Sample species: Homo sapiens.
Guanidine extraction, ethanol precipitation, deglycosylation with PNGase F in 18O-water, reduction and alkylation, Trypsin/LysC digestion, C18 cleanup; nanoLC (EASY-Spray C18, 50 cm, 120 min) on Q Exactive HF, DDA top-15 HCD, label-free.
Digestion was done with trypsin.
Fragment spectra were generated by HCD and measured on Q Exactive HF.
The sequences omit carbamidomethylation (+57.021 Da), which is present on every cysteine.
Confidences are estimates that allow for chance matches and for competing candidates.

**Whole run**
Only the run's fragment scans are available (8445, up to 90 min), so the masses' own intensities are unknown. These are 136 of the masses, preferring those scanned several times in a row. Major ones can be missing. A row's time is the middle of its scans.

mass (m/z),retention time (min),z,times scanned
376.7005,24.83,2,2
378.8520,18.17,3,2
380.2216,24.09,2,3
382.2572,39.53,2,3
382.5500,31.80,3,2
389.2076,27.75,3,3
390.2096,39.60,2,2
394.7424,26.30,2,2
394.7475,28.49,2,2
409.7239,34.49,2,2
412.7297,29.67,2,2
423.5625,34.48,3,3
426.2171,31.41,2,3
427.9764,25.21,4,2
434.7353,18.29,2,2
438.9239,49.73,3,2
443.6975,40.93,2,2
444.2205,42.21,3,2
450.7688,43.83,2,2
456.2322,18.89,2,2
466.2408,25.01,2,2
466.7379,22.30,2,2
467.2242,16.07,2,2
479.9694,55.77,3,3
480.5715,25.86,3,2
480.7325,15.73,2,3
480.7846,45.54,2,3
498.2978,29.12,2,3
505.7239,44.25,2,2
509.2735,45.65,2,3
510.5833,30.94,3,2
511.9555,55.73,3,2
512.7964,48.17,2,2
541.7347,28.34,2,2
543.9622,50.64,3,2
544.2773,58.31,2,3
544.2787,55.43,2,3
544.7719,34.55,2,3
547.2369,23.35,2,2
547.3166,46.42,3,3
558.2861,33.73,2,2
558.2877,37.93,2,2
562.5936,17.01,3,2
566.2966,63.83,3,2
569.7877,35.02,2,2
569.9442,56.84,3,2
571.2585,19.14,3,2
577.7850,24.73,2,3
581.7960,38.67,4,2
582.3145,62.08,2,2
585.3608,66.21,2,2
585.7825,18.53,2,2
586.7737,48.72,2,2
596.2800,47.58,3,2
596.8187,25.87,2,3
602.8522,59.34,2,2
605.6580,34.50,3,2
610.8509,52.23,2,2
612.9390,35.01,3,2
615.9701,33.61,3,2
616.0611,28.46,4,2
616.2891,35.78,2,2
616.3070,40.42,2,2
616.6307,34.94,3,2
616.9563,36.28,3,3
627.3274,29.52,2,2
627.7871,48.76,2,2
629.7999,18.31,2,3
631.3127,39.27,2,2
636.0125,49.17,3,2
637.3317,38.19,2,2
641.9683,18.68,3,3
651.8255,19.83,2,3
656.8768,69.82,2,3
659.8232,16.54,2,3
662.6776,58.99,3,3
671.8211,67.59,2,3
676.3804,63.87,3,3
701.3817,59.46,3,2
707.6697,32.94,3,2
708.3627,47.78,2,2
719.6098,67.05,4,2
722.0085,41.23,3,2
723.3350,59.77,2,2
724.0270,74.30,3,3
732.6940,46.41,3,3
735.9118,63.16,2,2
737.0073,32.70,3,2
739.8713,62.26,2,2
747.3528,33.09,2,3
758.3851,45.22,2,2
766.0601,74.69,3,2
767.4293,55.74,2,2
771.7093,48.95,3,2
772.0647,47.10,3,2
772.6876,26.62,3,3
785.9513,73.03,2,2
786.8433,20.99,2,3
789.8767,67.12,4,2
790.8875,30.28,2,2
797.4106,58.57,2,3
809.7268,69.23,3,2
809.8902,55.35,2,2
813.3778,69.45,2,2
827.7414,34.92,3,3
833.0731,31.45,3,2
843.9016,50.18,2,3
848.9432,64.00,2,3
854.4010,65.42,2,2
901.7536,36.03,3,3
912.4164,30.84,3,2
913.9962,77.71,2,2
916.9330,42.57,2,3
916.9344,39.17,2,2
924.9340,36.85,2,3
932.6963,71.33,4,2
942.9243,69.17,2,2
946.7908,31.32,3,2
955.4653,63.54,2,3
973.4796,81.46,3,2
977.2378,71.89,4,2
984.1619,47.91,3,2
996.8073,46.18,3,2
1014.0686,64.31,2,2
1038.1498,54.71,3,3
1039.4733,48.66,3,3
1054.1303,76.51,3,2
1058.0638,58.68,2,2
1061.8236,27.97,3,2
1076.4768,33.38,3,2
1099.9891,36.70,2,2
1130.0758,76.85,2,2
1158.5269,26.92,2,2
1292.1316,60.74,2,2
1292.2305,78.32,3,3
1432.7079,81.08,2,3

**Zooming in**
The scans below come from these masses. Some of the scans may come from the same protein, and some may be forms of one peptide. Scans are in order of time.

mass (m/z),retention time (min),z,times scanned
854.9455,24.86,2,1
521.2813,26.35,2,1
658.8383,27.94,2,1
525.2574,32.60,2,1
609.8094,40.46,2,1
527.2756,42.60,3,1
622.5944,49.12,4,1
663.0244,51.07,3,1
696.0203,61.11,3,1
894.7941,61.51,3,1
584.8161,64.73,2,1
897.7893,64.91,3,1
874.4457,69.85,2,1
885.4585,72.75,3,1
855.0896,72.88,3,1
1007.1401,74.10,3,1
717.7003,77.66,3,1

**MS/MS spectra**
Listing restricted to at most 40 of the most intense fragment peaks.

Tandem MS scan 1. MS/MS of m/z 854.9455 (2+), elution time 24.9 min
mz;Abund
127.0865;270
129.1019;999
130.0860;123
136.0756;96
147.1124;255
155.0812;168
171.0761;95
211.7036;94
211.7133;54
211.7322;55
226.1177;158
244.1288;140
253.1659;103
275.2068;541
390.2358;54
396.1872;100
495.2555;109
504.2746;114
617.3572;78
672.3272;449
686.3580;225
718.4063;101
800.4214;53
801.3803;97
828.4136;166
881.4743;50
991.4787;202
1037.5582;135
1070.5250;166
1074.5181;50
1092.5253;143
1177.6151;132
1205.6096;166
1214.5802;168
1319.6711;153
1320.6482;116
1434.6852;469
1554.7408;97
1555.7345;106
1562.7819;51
Fragment annotation: y(1) +K at 147.11, y(2) +K at 275.21, y(3) +D at 390.24, y(4) +N at 504.27, y(5) +L at 617.36, y(6) +T at 718.41, y(7) +Y at 881.47, y(9) +GV at 1037.56, b(6) at 672.33, b(8) +GV at 828.41, b(9) +Y at 991.48, b(10) +T at 1092.53, b(11) +L at 1205.61, b(13) +ND at 1434.69, b(14) +K at 1562.78, y(1)-H2O at 129.10, y(1)-NH3 at 130.09, y(12)-H2O at 1320.65, b(2)-NH3 at 253.17, b(10)-H2O at 1074.52, a(8) at 800.42, a(11) at 1177.62, int(DK) at 244.13, imm. Y at 136.08
Sequence: LRTEGDGVYTLNDKK 0.99
Source protein: Haptoglobin (HP, P00738) (or a close relative)

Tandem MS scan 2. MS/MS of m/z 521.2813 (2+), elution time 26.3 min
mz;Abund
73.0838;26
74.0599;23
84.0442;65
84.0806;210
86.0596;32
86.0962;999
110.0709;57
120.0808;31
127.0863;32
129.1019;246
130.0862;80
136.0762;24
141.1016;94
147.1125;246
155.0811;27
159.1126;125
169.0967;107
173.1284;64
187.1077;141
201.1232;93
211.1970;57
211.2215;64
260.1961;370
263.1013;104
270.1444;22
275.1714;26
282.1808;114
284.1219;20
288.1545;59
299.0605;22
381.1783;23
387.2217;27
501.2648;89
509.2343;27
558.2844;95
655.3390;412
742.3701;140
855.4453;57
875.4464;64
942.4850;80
Fragment annotation: y(1) +K at 147.11, y(2) +Q at 275.17, y(4) +PE at 501.26, y(5) +G at 558.28, y(6) +P at 655.34, y(7) +S at 742.37, y(8) +L at 855.45, y(9) +S at 942.49, b(2) +VS at 187.11, b(4) +LS at 387.22, y(1)-H2O at 129.10, y(1)-NH3 at 130.09, b(2)-H2O at 169.10, b(3)-H2O at 282.18, a(2) at 159.11, int(PG-CO) at 127.09, int(PG) at 155.08, int(SL-CO) at 173.13, int(SL) at 201.12, int(SLS-H2O) at 270.14, int(GPE) at 284.12, int(SLS) at 288.15, int(PGPE) at 381.18, int(PGPEQ) at 509.23, imm. E-H2O at 84.04, imm. K-NH3 at 84.08, imm. L/I at 86.10
Sequence: VSLSPGPEQK 0.99
Source protein: Versican core protein (VCAN, P13611)

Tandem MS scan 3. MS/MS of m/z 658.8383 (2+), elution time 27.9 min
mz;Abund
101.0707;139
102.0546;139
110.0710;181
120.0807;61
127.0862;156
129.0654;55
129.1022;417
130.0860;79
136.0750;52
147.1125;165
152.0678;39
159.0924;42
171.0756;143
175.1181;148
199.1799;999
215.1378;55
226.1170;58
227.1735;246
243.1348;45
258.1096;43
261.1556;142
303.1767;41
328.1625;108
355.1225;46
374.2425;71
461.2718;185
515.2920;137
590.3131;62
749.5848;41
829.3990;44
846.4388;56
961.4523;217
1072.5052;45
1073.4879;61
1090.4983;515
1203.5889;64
Fragment annotation: y(1) +K at 147.11, y(2) +N at 261.16, y(3) +L at 374.24, y(4) +S at 461.27, y(5) +E at 590.31, y(7) +QQ at 846.44, y(8) +D at 961.45, y(9) +E at 1090.50, y(10) +I at 1203.59, b(2) +II at 227.17, y(1)-H2O at 129.10, y(1)-NH3 at 130.09, y(7)-NH3 at 829.40, y(9)-H2O at 1072.51, y(9)-NH3 at 1073.49, a(2) at 199.18, int(IE-CO) at 215.14, int(IE) at 243.13, int(QE) at 258.11, imm. Q at 101.07, imm. E at 102.05
Sequence: IIEDQQESLNK 0.99
Source protein: Lupus La protein (SSB, P05455)

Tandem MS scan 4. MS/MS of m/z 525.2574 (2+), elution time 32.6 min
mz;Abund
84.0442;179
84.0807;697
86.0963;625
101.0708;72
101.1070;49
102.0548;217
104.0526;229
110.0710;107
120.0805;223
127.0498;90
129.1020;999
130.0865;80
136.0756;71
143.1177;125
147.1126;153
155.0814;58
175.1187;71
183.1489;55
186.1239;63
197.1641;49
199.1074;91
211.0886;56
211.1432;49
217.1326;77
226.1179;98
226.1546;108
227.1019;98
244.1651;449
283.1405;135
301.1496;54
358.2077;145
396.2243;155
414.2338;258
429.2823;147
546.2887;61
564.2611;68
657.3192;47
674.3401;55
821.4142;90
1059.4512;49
Fragment annotation: y(1) +K at 147.11, y(4) +PGG at 358.21, y(6) +TS at 546.29, y(7) +Q at 674.34, y(8) +F at 821.41, y(1)-H2O at 129.10, y(1)-NH3 at 130.09, y(2)-H2O at 186.12, y(7)-NH3 at 657.32, b(2)-H2O at 211.09, imm. Q-NH3 at 84.04, imm. K-NH3 at 84.08, imm. Q at 101.07, imm. K at 101.11, imm. M at 104.05, imm. F at 120.08
Sequence: MPFQTSPGGK 0.99
Source protein: Methyl-CpG-binding protein 2 (MECP2, P51608)

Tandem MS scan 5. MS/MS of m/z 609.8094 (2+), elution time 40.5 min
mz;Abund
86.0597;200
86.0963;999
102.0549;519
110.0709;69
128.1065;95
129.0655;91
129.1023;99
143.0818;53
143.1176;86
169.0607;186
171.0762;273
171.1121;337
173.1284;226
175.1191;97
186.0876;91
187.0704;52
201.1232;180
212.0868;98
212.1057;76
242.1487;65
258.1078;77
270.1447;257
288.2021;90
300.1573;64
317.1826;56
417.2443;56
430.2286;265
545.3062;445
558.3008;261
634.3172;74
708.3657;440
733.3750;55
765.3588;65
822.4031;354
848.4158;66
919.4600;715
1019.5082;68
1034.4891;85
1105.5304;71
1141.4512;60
Fragment annotation: y(1) +R at 175.12, y(2) +I at 288.20, y(3) +E at 417.24, y(5) +GA at 545.31, y(6) +Y at 708.37, y(7) +N at 822.40, y(8) +P at 919.46, y(10) +GE at 1105.53, b(2) +LG at 171.11, b(3) +E at 300.16, a(2) at 143.12, int(GA) at 129.07, int(GE-H2O) at 169.06, int(GE) at 187.07, int(GAE) at 258.11, imm. L/I at 86.10, imm. E at 102.05
Sequence: LGEPNYGAEIR 0.99
Source protein: Versican core protein (VCAN, P13611)

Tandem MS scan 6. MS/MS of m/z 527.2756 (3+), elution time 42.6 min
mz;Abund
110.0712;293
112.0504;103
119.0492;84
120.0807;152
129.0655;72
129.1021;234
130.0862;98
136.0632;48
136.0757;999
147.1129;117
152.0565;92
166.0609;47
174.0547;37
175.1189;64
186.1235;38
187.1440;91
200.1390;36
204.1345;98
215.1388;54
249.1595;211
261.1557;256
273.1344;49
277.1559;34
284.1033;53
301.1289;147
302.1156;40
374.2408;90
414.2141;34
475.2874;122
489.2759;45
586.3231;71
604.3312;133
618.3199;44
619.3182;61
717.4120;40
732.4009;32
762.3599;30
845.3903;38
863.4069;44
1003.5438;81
Fragment annotation: y(1) +K at 147.11, y(2) +G at 204.13, y(3) +G at 261.16, y(4) +L at 374.24, y(5) +T at 475.29, y(6) +E at 604.33, y(7) +L at 717.41, y(10) +GQT at 1003.54, b(2) +YL at 277.16, b(6) at 762.36, b(7) +T at 863.41, y(1)-H2O at 129.10, y(1)-NH3 at 130.09, y(2)-H2O at 186.12, y(6)-H2O at 586.32, b(7)-H2O at 845.39, a(2) at 249.16, int(TL-CO) at 187.14, int(TL) at 215.14, int(YH-CO) at 273.13, int(YH) at 301.13, int(LYH) at 414.21, imm. H at 110.07, imm. Y at 136.08
Sequence: YLYHGQTLETLGGK 0.99
Source protein: Transforming growth factor-beta-induced protein ig-h3 (TGFBI, Q15582)

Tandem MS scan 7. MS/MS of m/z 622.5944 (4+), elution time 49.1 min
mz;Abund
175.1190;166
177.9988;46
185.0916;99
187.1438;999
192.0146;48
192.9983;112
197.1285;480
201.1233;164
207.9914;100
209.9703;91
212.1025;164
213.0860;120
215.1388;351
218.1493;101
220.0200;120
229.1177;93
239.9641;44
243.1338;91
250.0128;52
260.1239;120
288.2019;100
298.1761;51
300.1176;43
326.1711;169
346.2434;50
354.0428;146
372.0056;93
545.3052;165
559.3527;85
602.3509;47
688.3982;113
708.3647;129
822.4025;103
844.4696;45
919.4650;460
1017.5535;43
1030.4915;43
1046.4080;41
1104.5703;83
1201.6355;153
Fragment annotation: y(2) +AK at 218.15, y(3) +K at 346.24, y(5) +NV at 559.35, y(6) +E at 688.40, y(9) +DTI at 1017.55, y(10) +S at 1104.57, y(11) +P at 1201.64, b(2) +TL at 215.14, b(6) at 602.35, y(2)-NH3 at 201.12, b(2)-H2O at 197.13, b(3)-H2O at 298.18, a(2) at 187.14, int(PS) at 185.09, int(EV) at 229.12, int(LE) at 243.13, int(PSD) at 300.12, int(VEP) at 326.17
Sequence: TLTGKTITLEVEPSDTIENVKAK 0.90
Source protein: Ubiquitin-ribosomal protein eL40 fusion protein (UBA52, P62987) (or a close relative)

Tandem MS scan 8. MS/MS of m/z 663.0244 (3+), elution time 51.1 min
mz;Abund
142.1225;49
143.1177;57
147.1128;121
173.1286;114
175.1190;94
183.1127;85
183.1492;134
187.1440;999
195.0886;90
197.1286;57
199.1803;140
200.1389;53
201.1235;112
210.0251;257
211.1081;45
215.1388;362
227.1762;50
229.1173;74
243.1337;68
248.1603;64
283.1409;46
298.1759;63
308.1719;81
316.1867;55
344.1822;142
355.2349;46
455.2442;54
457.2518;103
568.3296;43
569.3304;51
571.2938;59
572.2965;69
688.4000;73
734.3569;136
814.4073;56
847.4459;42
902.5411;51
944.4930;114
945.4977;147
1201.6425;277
Against scan 7, the neutral mass is about 500.30 Da lighter. Recurring here: scan 7's b(2), y(6) and y(11).
Fragment annotation: y(1) +K at 147.11, y(6) at 688.40, y(11) at 1201.64, b(2) +TI at 215.14, b(3) +T at 316.19, y(2)-H2O at 200.14, y(2)-NH3 at 201.12, b(2)-H2O at 197.13, b(3)-H2O at 298.18, a(2) at 187.14, int(EV-H2O) at 211.11, int(EV) at 229.12, int(LE) at 243.13, int(TLE) at 344.18
Sequence: TITLEVEPSDTIENVKAK 0.90
Source protein: Ubiquitin-ribosomal protein eL40 fusion protein (UBA52, P62987) (or a close relative)

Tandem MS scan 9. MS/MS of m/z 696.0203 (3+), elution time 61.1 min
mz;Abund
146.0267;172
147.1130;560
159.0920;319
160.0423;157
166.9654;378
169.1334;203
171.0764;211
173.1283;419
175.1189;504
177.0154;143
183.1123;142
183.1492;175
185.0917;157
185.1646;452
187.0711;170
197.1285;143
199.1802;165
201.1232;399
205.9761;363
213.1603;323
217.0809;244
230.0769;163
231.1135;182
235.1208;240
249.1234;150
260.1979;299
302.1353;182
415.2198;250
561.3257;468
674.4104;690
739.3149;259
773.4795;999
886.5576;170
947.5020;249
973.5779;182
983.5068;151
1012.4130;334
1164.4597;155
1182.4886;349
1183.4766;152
Fragment annotation: y(1) +K at 147.11, y(2) +L at 260.20, y(5) +SDV at 561.33, y(6) +I at 674.41, y(7) +V at 773.48, y(8) +I at 886.56, b(2) +DN at 230.08, b(6) at 739.31, b(9) +SGE at 1012.41, b(11)-H2O at 1182.49, b(11)-NH3 at 1183.48, int(SI-CO) at 173.13, int(SI-H2O) at 183.11, int(IV-CO) at 185.16, int(GE) at 187.07, int(SI) at 201.12, int(IV) at 213.16, int(PH) at 235.12, int(SDV) at 302.14, int(VISD) at 415.22
Sequence: DNPHFQSGETSIVISDVLK 0.99
Source protein: Tight junction protein 1 (TJP1, Q07157)

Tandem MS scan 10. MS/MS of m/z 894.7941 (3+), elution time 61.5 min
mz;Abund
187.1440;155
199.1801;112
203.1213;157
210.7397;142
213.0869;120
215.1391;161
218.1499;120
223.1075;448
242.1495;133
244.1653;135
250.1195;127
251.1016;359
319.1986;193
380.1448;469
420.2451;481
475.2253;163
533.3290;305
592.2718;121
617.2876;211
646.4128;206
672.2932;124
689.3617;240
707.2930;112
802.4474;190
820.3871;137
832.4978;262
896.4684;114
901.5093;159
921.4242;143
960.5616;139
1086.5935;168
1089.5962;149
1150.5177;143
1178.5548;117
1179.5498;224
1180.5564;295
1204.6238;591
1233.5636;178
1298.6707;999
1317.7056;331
Fragment annotation: y(10) at 1150.52, b(11) at 1204.62, y(11)-H2O at 1233.56, y(11)-H2O(2+) at 617.29
Sequence: AEQLASVQYTLPKTAGGDRADFWR via the M+2 peak 0.40; alternatively MKTSVLLAITAMCSDDWLLVRMK 0.10
More than one sequence is compatible with the scan.
Source protein: Tight junction protein 1 (TJP1, Q07157), if the peptide is right

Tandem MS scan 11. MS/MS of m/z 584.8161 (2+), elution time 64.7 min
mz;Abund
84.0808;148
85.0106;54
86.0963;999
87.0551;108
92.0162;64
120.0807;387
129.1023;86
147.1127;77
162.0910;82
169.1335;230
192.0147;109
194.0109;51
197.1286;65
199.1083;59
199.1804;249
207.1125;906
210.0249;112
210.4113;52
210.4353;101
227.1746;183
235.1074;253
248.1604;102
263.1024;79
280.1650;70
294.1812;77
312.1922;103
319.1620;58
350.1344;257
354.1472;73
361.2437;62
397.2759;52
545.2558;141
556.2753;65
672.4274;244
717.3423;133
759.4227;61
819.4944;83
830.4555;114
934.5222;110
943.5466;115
Fragment annotation: y(1) +K at 147.11, y(2) +T at 248.16, y(3) +I at 361.24, y(6) +PTL at 672.43, y(7) +F at 819.49, y(8) +D at 934.52, b(2) +SF at 235.11, b(3) +D at 350.13, y(1)-H2O at 129.10, a(2) at 207.11, int(PT) at 199.11, int(LI-CO) at 199.18, int(LI) at 227.17, int(FD) at 263.10, int(PTL-H2O) at 294.18, int(PTL) at 312.19, imm. K-NH3 at 84.08, imm. L/I at 86.10, imm. F at 120.08
Sequence: SFDFPTLITK 0.99
Source protein: Versican core protein (VCAN, P13611)

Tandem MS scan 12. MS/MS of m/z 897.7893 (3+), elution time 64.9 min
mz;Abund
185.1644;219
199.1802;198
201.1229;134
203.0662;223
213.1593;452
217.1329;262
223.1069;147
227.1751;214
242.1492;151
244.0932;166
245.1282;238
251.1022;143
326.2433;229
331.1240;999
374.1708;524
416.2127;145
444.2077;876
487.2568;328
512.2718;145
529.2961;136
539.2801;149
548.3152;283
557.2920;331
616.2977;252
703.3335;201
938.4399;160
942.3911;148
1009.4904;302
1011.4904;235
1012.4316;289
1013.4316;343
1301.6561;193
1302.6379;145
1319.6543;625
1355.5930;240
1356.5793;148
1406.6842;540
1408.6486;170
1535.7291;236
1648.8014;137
Fragment annotation: y(5) at 548.32, y(10) at 1009.49, y(13) +PNV at 1319.65, y(14) +S at 1406.68, y(15) +E at 1535.73, y(16) +L at 1648.80, y(19)(2+) +PFE at 1011.49, b(2) +SD at 203.07, b(3) +Q at 331.12, b(4) +L at 444.21, b(5) +I at 557.29, b(5)-H2O at 539.28, a(4) at 416.21, a(5) at 529.30, int(LI-CO) at 199.18, int(PF-CO) at 217.13, int(LI) at 227.18, int(QL) at 242.15, int(DQ) at 244.09, int(PF) at 245.13, int(PFE) at 374.17, int(LPFE) at 487.26, int(PFELE) at 616.30, int(PFELES) at 703.33
Sequence: SDQLILPFELESPNVATSSDSGTRK 0.99
Source protein: Versican core protein (VCAN, P13611)

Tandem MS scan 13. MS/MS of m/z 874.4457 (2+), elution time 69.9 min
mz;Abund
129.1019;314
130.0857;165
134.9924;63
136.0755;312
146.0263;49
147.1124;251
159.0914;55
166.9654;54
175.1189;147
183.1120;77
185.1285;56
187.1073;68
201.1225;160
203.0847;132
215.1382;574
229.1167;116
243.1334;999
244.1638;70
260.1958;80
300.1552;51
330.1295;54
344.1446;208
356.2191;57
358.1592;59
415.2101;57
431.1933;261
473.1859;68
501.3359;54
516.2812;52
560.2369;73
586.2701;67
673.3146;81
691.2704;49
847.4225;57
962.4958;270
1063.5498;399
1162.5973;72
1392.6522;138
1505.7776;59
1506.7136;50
Fragment annotation: y(1) +K at 147.11, y(2) +I at 260.20, y(4) +QI at 501.34, y(8) at 962.50, y(9) +T at 1063.55, y(10) +V at 1162.60, y(12) +DD at 1392.65, y(13) +L at 1505.78, b(2) +LE at 243.13, b(3) +L at 356.22, b(5) +DD at 586.27, y(1)-H2O at 129.10, y(1)-NH3 at 130.09, a(2) at 215.14, int(VT-H2O) at 183.11, int(VT) at 201.12, int(LD) at 229.12, int(DDV) at 330.13, int(LDD) at 344.14, int(ELD) at 358.16, int(ELDD) at 473.19
Sequence: LELDDVTSNMEQIIK 0.99
Source protein: Myosin-7 (MYH7, P12883) (or a close relative)

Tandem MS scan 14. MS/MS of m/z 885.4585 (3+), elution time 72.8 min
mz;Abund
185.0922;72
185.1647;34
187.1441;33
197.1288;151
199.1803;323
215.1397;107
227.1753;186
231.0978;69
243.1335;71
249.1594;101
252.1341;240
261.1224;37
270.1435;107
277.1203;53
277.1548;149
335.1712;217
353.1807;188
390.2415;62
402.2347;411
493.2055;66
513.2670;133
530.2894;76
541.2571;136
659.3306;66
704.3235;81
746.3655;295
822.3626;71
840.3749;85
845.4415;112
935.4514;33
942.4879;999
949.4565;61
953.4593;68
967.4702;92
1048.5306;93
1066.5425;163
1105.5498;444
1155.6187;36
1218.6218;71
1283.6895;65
Fragment annotation: y(4) at 402.23, y(5) +Q at 530.29, y(6) +E at 659.33, y(7) +S at 746.37, y(8) +V at 845.44, y(9) +P at 942.49, y(10) +Y at 1105.55, y(11) +I at 1218.62, b(2) +II at 227.18, b(8) at 967.47, b(9) +V at 1066.54, y(5)-NH3 at 513.27, b(8)-H2O at 949.46, b(9)-H2O at 1048.53, a(2) at 199.18, int(PS) at 185.09, int(IT-CO) at 187.14, int(VP) at 197.13, int(IT) at 215.14, int(TE) at 231.10, int(IY-CO) at 249.16, int(PAT-H2O) at 252.13, int(YP) at 261.12, int(PAT) at 270.14, int(IY) at 277.15, int(PVSEQ) at 541.26
Sequence: IITESFFEVPATTIYPVSEQPSAK 0.90
Source protein: Versican core protein (VCAN, P13611)

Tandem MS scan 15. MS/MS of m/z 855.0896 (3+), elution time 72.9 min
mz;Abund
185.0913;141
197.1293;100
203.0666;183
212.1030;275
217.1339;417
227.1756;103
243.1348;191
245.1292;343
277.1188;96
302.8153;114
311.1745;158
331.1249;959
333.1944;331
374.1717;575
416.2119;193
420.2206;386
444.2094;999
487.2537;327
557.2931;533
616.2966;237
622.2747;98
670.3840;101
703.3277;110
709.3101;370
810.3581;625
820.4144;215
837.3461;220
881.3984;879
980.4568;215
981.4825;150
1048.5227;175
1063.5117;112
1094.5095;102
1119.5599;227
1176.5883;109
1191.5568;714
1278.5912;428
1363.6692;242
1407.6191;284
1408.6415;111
Relative to scan 12, this peptide measures about 128.10 Da lighter. Recurring here: scan 12's b(2), b(3), b(4) and b(5). Shifted by that mass: that scan's y(5) to 420.22 (y(4) here), y(10) to 881.40 (y(9) here), y(13) to 1191.56 (y(12) here), y(14) to 1278.59 (y(13) here), y(15) to 1407.62 (y(14) here).
Fragment annotation: y(4) at 420.22, y(6) +SD at 622.27, y(7) +S at 709.31, y(8) +T at 810.36, y(9) +A at 881.40, y(10) +V at 980.46, y(11) +N at 1094.51, y(12) +P at 1191.56, y(13) +S at 1278.59, y(14) +E at 1407.62, b(2) +SD at 203.07, b(3) +Q at 331.12, b(4) +L at 444.21, b(5) +I at 557.29, b(6) +L at 670.38, a(4) at 416.21, int(SP) at 185.09, int(PN) at 212.10, int(PF-CO) at 217.13, int(LI) at 227.18, int(EL) at 243.13, int(PF) at 245.13, int(FE) at 277.12, int(PFE) at 374.17, int(LPFE) at 487.25, int(PFELE) at 616.30, int(PFELES) at 703.33
Sequence: SDQLILPFELESPNVATSSDSGTR 0.99
Source protein: Versican core protein (VCAN, P13611)

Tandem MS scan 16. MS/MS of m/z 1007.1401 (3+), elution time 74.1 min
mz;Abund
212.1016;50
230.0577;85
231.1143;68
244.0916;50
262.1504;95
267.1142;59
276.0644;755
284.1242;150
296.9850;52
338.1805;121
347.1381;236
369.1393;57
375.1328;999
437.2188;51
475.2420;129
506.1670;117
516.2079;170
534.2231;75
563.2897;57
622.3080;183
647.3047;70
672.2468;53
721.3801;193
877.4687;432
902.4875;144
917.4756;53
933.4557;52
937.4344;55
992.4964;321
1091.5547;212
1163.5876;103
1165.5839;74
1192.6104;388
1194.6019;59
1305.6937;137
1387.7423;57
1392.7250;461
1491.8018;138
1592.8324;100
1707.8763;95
Fragment annotation: y(2) +YR at 338.18, y(3) +H at 475.24, y(4) +F at 622.31, y(5) +V at 721.38, y(7) +GV at 877.47, y(8) +D at 992.50, y(9) +V at 1091.55, y(10) +T at 1192.61, y(11) +L at 1305.69, y(12) +S at 1392.73, y(13) +V at 1491.80, y(14) +T at 1592.83, y(15) +D at 1707.88, b(2) +CD at 276.06, b(3) +V at 375.13, b(4) +M at 506.17, a(3) at 347.14, int(VM) at 231.11, int(QD) at 244.09
Sequence: CDVMYGIEDTQDTVSLTVDGVVFHYR 0.90
Source protein: Versican core protein (VCAN, P13611)

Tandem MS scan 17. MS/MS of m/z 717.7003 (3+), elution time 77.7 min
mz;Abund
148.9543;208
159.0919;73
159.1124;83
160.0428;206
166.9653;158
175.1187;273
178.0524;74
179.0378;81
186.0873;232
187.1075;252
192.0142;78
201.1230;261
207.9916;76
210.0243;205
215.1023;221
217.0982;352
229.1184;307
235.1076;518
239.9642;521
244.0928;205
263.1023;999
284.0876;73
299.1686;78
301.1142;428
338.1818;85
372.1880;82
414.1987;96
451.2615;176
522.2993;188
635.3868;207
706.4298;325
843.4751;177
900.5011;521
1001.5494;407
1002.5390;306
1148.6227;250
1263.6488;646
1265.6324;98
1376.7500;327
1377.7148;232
Fragment annotation: y(1) +R at 175.12, y(2) +Y at 338.18, y(3) +L at 451.26, y(4) +A at 522.30, y(5) +L at 635.39, y(6) +A at 706.43, y(7) +H at 843.48, y(8) +G at 900.50, y(9) +T at 1001.55, y(10) +F at 1148.62, y(11) +D at 1263.65, y(12) +I at 1376.75, b(2) +FD at 263.10, a(2) at 235.11, int(GQ) at 186.09, int(DV-CO) at 187.11, int(DL-CO) at 201.12, int(DV) at 215.10, int(DL) at 229.12, int(QD) at 244.09, int(LGQ) at 299.17, int(GQD) at 301.11, int(DLGQ) at 414.20
Sequence: FDLGQDVIDFTGHALALYR 0.99
Source protein: Rab GDP dissociation inhibitor beta (GDI2, P50395) (or a close relative)

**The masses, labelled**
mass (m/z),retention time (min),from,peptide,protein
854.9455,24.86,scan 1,LRTEGDGVYTLNDKK,HP (or a close relative)
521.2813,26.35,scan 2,VSLSPGPEQK,VCAN
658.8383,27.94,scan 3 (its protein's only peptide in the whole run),IIEDQQESLNK,SSB (rests on one peptide)
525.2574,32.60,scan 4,MPFQTSPGGK,MECP2
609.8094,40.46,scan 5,LGEPNYGAEIR,VCAN
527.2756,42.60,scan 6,YLYHGQTLETLGGK,TGFBI
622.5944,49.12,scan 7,TLTGKTITLEVEPSDTIENVKAK,UBA52 (or a close relative)
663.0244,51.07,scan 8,TITLEVEPSDTIENVKAK,UBA52 (or a close relative)
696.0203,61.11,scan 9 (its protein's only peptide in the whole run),DNPHFQSGETSIVISDVLK,TJP1 (rests on one peptide)
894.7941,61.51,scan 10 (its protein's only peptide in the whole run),AEQLASVQYTLPKTAGGDRADFWR via the M+2 peak (only a guess),"TJP1, if the peptide is right (rests on one peptide)"
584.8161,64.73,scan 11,SFDFPTLITK,VCAN
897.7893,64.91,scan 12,SDQLILPFELESPNVATSSDSGTRK,VCAN
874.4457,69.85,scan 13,LELDDVTSNMEQIIK,MYH7 (or a close relative)
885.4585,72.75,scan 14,IITESFFEVPATTIYPVSEQPSAK,VCAN
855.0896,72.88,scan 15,SDQLILPFELESPNVATSSDSGTR,VCAN
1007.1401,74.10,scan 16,CDVMYGIEDTQDTVSLTVDGVVFHYR,VCAN
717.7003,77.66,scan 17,FDLGQDVIDFTGHALALYR,GDI2 (or a close relative)

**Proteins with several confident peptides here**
- Scans 2, 5, 11, 12, 14, 15 and 16: 7 peptides of Versican core protein (VCAN, P13611). These scans cover residues 130-155, 746-755, 1130-1139, 1676-1699, 1747-1771 and 1912-1922 of its 3396 residues.
- Scans 7 and 8: 2 peptides of Ubiquitin-ribosomal protein eL40 fusion protein (UBA52, P62987). These scans cover residues 7-29 of its 128 residues. Each could also come from a close relative.